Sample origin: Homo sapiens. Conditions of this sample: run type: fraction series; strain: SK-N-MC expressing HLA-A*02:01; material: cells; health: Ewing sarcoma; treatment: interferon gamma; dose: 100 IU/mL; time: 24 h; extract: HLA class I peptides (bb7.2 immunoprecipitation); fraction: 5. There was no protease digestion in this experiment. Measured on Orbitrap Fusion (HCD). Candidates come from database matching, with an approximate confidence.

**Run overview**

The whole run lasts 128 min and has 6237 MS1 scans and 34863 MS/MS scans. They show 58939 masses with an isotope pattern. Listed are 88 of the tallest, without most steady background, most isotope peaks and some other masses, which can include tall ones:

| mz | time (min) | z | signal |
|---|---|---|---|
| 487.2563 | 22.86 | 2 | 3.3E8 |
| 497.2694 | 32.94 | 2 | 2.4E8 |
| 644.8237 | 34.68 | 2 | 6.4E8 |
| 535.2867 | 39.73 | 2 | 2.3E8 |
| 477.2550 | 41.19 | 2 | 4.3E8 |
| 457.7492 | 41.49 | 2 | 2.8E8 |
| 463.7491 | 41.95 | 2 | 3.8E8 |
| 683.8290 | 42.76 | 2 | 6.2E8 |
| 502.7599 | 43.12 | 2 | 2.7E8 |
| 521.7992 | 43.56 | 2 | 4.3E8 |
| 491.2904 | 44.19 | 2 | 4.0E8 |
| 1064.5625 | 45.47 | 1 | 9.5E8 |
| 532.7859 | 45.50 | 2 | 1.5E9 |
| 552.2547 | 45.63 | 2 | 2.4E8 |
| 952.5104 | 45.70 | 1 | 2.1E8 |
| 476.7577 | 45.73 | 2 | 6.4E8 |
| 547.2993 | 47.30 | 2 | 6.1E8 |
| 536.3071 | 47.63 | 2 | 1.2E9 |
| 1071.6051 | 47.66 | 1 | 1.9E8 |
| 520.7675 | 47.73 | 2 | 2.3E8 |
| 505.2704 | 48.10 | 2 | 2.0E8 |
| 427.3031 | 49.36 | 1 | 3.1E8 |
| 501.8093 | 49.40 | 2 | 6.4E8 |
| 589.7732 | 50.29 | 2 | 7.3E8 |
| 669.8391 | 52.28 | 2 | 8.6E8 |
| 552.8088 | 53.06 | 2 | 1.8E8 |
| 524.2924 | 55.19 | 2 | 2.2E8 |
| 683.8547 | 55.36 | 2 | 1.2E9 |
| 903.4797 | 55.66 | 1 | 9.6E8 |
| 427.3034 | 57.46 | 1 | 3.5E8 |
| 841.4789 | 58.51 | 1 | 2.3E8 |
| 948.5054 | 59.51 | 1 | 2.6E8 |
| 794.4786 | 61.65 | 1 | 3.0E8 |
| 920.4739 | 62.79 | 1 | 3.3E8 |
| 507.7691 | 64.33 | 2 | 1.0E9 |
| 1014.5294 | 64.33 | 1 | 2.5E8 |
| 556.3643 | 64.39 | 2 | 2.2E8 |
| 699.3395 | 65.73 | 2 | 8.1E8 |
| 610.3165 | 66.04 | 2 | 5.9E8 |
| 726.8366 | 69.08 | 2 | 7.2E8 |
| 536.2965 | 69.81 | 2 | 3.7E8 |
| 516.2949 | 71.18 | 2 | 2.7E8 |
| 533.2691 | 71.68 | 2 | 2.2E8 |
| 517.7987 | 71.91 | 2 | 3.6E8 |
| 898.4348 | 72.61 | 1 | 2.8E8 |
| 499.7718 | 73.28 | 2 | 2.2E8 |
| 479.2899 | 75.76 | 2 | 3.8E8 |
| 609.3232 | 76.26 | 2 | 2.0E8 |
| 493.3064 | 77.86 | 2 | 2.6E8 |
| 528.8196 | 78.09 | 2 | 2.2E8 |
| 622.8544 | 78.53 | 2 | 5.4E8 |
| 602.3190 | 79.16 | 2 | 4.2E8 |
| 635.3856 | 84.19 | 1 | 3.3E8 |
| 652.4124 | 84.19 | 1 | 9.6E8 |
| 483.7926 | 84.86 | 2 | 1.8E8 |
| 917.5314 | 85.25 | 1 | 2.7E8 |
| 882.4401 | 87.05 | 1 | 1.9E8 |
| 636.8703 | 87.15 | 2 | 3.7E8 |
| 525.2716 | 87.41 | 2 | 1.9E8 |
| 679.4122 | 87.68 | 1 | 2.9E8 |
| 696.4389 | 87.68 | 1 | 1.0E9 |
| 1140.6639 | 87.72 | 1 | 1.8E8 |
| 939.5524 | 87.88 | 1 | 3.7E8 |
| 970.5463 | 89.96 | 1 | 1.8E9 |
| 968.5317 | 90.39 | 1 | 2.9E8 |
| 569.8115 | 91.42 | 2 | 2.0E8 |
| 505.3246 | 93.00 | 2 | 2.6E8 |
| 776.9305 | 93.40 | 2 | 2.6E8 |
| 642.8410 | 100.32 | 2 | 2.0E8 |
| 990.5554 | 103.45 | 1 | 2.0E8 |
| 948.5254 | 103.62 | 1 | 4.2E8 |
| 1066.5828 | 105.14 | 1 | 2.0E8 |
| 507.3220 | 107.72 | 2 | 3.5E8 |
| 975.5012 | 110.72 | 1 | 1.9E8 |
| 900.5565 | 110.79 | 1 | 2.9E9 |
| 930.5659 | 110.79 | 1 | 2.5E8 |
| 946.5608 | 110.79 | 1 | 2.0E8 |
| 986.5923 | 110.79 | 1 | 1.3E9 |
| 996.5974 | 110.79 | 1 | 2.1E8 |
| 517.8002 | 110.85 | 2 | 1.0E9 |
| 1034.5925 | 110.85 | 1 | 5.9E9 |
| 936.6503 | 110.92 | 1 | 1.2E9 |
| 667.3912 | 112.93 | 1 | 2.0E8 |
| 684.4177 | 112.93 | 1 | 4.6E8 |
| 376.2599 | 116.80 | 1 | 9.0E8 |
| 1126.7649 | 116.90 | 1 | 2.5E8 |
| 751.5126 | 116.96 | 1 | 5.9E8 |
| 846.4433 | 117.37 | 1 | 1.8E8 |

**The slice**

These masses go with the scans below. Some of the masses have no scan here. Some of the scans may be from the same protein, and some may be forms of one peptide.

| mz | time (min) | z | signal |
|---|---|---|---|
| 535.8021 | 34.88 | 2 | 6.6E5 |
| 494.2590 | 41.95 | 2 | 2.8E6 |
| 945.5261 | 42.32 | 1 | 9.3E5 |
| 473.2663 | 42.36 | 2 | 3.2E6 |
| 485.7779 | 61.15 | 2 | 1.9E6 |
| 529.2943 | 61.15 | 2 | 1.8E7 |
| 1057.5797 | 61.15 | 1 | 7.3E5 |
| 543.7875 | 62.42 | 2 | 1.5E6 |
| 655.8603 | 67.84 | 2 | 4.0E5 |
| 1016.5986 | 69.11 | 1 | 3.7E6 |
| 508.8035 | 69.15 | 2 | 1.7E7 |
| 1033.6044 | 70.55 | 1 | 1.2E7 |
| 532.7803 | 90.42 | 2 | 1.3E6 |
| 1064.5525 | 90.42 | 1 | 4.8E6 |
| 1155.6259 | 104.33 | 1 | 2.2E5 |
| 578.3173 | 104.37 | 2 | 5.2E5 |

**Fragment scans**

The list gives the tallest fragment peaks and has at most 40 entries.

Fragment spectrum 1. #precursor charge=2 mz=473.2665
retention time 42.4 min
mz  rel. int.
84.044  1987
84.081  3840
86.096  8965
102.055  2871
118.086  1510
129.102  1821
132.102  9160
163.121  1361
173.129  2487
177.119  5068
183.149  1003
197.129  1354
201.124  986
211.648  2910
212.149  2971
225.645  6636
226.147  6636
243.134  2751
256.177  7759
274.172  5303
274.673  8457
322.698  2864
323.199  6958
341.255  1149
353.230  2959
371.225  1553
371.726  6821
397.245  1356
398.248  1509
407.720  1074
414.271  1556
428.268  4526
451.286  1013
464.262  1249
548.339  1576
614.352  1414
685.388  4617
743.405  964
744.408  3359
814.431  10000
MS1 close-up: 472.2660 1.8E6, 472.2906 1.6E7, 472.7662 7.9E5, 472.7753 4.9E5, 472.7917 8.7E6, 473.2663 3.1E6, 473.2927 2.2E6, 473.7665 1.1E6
Annotation: y1 (132.102) | b3 (341.255) | b6 (614.352) | b7 (685.388) | b8 (814.431) | b8(2+) (407.720) | y2-H2O (243.134) | p-H2O(2+) (464.262) | E-H2O immonium (84.044) | K-NH3 immonium (84.081) | L/I immonium (86.096) | E immonium (102.055)
Best hit: KLVESGAEL
Reliability: 95%
Source protein: Doublecortin domain-containing protein 2 (DCDC2, Q9UHG0)

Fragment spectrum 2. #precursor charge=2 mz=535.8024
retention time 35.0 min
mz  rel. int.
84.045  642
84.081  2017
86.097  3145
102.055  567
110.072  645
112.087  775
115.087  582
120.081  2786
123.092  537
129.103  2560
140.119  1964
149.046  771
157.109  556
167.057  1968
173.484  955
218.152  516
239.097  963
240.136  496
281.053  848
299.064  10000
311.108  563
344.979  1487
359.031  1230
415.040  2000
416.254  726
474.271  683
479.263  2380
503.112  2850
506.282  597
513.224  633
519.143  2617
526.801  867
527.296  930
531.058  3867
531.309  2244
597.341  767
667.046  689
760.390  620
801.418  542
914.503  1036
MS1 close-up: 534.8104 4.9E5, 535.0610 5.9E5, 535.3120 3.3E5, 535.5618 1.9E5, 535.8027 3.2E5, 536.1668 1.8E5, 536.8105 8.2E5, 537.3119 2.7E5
Annotation: y4 (474.271) | y8 (914.503) | b5 (597.341) | p-H2O(2+) (526.801) | p-NH3(2+) (527.296) | E-H2O immonium (84.045) | L/I immonium (86.097) | E immonium (102.055) | R-NH3 immonium (112.087)
Best hit: RPTLEGREL
Reliability: 90%
Source protein: Midasin (MDN1, Q9NU22)

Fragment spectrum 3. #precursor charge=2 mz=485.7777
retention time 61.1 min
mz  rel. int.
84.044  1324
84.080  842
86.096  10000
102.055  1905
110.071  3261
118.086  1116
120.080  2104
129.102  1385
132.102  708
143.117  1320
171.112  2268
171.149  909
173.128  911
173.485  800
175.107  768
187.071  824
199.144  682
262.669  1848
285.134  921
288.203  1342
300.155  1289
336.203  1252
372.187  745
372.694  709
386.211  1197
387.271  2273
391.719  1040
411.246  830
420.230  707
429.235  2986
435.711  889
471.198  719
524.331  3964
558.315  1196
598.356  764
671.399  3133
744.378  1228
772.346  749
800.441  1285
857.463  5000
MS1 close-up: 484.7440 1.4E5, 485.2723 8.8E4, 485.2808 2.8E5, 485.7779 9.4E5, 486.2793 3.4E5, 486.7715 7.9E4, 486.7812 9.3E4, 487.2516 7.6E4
Annotation: y1 (132.102) | y2 (288.203) | y3 (387.271) | y4 (524.331) | y4(2+) (262.669) | y5 (671.399) | y5(2+) (336.203) | y6 (800.441) | y7 (857.463) | y7(2+) (429.235) | b2 (171.112) | b3 (300.155) | b7(2+) (420.230) | y6-H2O(2+) (391.719) | a2 (143.117) | int GE (187.071) | int FH (285.134) | int GEFH (471.198) | E-H2O immonium (84.044) | L/I immonium (86.096) | E immonium (102.055) | H immonium (110.071) | F immonium (120.080)
Best hit: LGEFHVRL
Reliability: 99%
Source protein: Midasin (MDN1, Q9NU22)

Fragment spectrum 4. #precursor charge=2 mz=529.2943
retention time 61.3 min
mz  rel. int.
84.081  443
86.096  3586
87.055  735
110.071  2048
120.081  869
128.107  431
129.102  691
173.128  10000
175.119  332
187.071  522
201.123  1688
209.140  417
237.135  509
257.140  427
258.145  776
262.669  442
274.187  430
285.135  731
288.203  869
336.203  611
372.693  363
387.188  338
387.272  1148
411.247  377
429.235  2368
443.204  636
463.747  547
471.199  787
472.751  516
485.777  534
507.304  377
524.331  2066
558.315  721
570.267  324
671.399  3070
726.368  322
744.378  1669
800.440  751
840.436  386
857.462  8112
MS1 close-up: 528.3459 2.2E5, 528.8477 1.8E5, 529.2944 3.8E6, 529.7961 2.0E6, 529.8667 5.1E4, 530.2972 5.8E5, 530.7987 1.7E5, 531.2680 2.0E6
Relative to scan 3, the neutral mass is about 87.03 Da heavier. Shared peaks include scan 3's y3, y4, y4(2+), y5, y5(2+), y6, y7 and y7(2+). Shifted by that mass, divided by the ion's charge: scan 3's b2 to 258.145 (b3 here), b3 to 387.188 (b4 here), b7(2+) to 463.747 (b8(2+) here).
Annotation: y2 (288.203) | y3 (387.272) | y4 (524.331) | y4(2+) (262.669) | y5 (671.399) | y5(2+) (336.203) | y6 (800.440) | y7 (857.462) | y7(2+) (429.235) | y8(2+) (485.777) | b2 (201.123) | b3 (258.145) | b4 (387.188) | b8(2+) (463.747) | y4-NH3 (507.304) | y7-NH3 (840.436) | a2 (173.128) | int GE (187.071) | int HV-CO (209.140) | int HV (237.135) | int FH-CO (257.140) | int FH (285.135) | int GEFH (471.199) | L/I immonium (86.096) | H immonium (110.071) | F immonium (120.081)
Best hit: SLGEFHVRL
Reliability: 99%
Source protein: Midasin (MDN1, Q9NU22)

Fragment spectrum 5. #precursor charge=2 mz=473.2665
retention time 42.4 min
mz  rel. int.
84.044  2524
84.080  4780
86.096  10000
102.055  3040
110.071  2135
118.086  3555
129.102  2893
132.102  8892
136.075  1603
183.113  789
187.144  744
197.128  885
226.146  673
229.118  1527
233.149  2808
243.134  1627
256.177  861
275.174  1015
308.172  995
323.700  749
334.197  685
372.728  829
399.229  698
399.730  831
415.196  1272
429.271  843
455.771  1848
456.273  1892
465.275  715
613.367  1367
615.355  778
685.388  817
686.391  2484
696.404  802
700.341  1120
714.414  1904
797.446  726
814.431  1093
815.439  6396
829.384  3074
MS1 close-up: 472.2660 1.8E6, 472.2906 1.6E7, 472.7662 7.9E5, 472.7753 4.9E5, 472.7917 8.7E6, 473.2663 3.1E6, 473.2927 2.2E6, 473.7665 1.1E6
Annotation: y1 (132.102) | b6 (685.388) | b7 (814.431) | y2-H2O (243.134) | b6-H2O(2+) (334.197) | E-H2O immonium (84.044) | K-NH3 immonium (84.080) | L/I immonium (86.096) | E immonium (102.055)
Best hit: KIVQTDEI
Reliability: 35%
Other candidates: KLVESGAEL (prob. 25%)
The fragments do not clearly separate these candidates.

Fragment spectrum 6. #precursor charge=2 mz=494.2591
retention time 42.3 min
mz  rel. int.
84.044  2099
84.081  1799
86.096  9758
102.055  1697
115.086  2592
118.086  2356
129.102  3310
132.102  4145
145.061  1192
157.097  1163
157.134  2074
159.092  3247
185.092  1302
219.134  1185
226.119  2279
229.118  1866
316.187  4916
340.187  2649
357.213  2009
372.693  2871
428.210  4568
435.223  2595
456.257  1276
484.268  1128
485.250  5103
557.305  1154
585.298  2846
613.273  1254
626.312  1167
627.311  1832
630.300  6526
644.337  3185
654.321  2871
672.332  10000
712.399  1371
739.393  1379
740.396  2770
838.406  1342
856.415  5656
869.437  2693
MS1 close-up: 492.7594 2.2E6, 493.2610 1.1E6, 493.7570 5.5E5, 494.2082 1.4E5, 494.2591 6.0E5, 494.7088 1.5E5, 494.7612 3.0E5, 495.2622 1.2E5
Annotation: y1 (132.102) | y2 (219.134) | y3 (316.187) | b4 (456.257) | b5 (585.298) | b6 (672.332) | b8 (856.415) | b6-H2O (654.321) | b8-H2O (838.406) | a5 (557.305) | a6 (644.337) | p-H2O(2+) (485.250) | int SP-CO (157.097) | int SP (185.092) | E-H2O immonium (84.044) | L/I immonium (86.096) | E immonium (102.055)
Best hit: RLGEESPSL
Reliability: 99%
Source protein: tRNA-dihydrouridine(20) synthase [NAD(P)+]-like (DUS2, Q9NX74)

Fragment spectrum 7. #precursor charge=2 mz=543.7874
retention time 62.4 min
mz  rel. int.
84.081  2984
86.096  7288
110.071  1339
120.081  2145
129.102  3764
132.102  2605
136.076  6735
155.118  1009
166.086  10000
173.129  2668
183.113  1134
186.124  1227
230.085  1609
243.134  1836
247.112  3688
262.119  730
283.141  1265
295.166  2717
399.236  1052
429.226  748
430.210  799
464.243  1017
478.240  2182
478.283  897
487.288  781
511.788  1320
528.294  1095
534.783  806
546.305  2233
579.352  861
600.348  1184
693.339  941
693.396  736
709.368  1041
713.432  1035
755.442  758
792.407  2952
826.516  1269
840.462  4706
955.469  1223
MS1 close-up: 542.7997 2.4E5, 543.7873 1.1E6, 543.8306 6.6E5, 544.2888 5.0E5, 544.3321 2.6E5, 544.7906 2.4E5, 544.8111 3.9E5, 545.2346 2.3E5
Annotation: y1 (132.102) | y2 (295.166) | y5 (579.352) | y6 (693.396) | y7 (840.462) | b2 (247.112) | b6 (693.339) | b7 (792.407) | b8 (955.469) | b8(2+) (478.240) | b2-CH4SO (183.113) | p-CH4SO(2+) (511.788) | p-H2O(2+) (534.783) | int GK (186.124) | int FN (262.119) | int NGKV (399.236) | K-NH3 immonium (84.081) | L/I immonium (86.096) | F immonium (120.081) | Y immonium (136.076)
Best hit: VM(ox)FNGKVYL
Reliability: 99%
Source protein: Ligand-dependent nuclear receptor-interacting factor 1 (LRIF1, Q5T3J3)

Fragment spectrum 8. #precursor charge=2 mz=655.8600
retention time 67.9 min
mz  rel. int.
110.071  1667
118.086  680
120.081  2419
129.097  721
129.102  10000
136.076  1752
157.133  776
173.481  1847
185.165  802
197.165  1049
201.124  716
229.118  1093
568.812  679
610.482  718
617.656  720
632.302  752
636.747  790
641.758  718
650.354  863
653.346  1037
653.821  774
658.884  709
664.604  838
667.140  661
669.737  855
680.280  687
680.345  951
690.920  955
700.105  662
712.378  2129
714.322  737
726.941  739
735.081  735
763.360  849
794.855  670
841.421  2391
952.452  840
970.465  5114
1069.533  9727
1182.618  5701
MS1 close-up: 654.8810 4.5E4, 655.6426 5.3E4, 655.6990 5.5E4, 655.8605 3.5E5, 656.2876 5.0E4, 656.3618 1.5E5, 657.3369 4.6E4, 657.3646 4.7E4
Annotation: y1 (118.086) | y6 (712.378) | y7 (841.421) | y8 (970.465) | y9 (1069.533) | y10 (1182.618) | b9(2+) (568.812) | y8-H2O (952.452) | int VE-CO (201.124) | int VE (229.118) | F immonium (120.081)
Best hit: KLVEEFRSFGV
Reliability: 99%
Source protein: Midasin (MDN1, Q9NU22)

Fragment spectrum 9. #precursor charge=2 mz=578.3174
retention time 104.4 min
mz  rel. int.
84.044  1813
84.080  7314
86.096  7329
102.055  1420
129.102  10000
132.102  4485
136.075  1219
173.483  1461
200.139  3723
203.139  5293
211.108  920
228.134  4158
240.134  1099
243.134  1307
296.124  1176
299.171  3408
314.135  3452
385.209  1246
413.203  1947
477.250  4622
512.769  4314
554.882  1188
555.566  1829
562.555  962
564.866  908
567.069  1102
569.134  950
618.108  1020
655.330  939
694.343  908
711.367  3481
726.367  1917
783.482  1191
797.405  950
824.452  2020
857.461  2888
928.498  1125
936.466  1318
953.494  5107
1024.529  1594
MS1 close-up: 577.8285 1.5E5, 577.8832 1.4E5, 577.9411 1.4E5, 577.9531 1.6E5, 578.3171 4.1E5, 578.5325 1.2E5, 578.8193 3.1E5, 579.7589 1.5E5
Annotation: y1 (132.102) | y2 (203.139) | y8 (857.461) | y9 (928.498) | b2 (228.134) | b3 (299.171) | b7 (711.367) | b8 (824.452) | b9 (953.494) | b10 (1024.529) | b2-NH3 (211.108) | b7-NH3 (694.343) | b9-NH3 (936.466) | a2 (200.139) | int LE (243.134) | int PTD-H2O (296.124) | int PTD (314.135) | int PTDV (413.203) | int PTDVLE (655.330) | E-H2O immonium (84.044) | L/I immonium (86.096) | E immonium (102.055)
Best hit: NLAPTDVLEAL
Reliability: 99%
Source protein: Midasin (MDN1, Q9NU22)

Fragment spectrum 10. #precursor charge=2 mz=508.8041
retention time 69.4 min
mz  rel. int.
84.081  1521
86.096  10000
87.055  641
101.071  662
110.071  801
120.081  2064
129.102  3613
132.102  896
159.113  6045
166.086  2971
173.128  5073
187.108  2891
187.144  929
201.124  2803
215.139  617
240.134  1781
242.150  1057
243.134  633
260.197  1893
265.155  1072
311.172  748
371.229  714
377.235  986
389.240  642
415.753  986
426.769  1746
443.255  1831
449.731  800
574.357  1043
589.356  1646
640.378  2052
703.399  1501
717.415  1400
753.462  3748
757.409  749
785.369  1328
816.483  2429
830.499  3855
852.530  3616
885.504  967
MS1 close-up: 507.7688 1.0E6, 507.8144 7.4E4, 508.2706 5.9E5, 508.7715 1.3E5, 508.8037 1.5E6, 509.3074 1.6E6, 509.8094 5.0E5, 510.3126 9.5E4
Annotation: y1 (132.102) | y2 (260.197) | y3 (389.240) | y5 (589.356) | y6 (717.415) | y7 (830.499) | y7(2+) (415.753) | b2 (187.108) | b7 (757.409) | b8 (885.504) | b8(2+) (443.255) | y3-H2O (371.229) | a2 (159.113) | int SI-CO (173.128) | int SI (201.124) | int IE-CO (215.139) | int LQ (242.150) | int IE (243.134) | K-NH3 immonium (84.081) | L/I immonium (86.096) | Q immonium (101.071)
Best hit: SVLQSIEKI
Reliability: 99%
Source protein: Ligand-dependent nuclear receptor-interacting factor 1 (LRIF1, Q5T3J3)

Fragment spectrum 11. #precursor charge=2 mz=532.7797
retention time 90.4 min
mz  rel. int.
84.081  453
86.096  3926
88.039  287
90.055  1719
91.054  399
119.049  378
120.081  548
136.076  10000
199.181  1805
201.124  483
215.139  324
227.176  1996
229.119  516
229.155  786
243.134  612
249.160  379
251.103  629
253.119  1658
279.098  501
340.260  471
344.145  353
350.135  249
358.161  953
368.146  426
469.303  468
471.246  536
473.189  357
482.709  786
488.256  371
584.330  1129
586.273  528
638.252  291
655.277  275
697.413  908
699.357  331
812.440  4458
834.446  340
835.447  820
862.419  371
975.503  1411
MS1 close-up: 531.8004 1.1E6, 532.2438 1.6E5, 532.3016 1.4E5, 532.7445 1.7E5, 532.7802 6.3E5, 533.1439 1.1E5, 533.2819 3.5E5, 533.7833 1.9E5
Annotation: y1 (90.055) | y2 (253.119) | y3 (368.146) | b2 (227.176) | b3 (340.260) | b4 (469.303) | b5 (584.330) | b6 (697.413) | b7 (812.440) | b8 (975.503) | y3-H2O (350.135) | a2 (199.181) | int DI-CO (201.124) | int LE-CO (215.139) | int DI (229.119) | int LE (243.134) | int DY-CO (251.103) | int DY (279.098) | int DID (344.145) | int LED (358.161) | int LLED (471.246) | int EDID (473.189) | L/I immonium (86.096) | D immonium (88.039) | Y immonium (136.076)
Best hit: ILLEDIDYA
Reliability: 99%
Source protein: Midasin (MDN1, Q9NU22)

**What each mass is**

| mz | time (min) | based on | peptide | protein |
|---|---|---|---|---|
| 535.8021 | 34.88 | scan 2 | RPTLEGREL | MDN1 |
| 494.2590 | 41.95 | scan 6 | RLGEESPSL | DUS2 |
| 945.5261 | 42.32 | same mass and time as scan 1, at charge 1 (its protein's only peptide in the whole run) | KLVESGAEL | DCDC2 (rests on one peptide) |
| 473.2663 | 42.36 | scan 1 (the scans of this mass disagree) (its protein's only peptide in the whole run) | KLVESGAEL | DCDC2 (rests on one peptide) |
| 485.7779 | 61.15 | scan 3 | LGEFHVRL | MDN1 |
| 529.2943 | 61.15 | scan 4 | SLGEFHVRL | MDN1 |
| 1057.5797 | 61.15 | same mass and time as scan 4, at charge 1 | SLGEFHVRL | MDN1 |
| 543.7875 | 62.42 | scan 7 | VM(ox)FNGKVYL | LRIF1 |
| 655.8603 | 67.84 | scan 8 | KLVEEFRSFGV | MDN1 |
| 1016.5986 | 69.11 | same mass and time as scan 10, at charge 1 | SVLQSIEKI | LRIF1 |
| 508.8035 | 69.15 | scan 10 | SVLQSIEKI | LRIF1 |
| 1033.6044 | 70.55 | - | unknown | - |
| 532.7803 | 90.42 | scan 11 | ILLEDIDYA | MDN1 |
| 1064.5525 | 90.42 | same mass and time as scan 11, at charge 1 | ILLEDIDYA | MDN1 |
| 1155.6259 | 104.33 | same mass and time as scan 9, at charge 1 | NLAPTDVLEAL | MDN1 |
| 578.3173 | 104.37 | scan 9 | NLAPTDVLEAL | MDN1 |

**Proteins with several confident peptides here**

- Scans 2, 3, 4, 8, 9 and 11: 6 peptides of Midasin (MDN1, Q9NU22). These scans cover residues 398-406, 537-545, 1154-1164, 2198-2208 and 3879-3887 of its 5596 residues.
- Scans 7 and 10: 2 peptides of Ligand-dependent nuclear receptor-interacting factor 1 (LRIF1, Q5T3J3). These scans cover residues 358-366 and 502-510 of its 769 residues.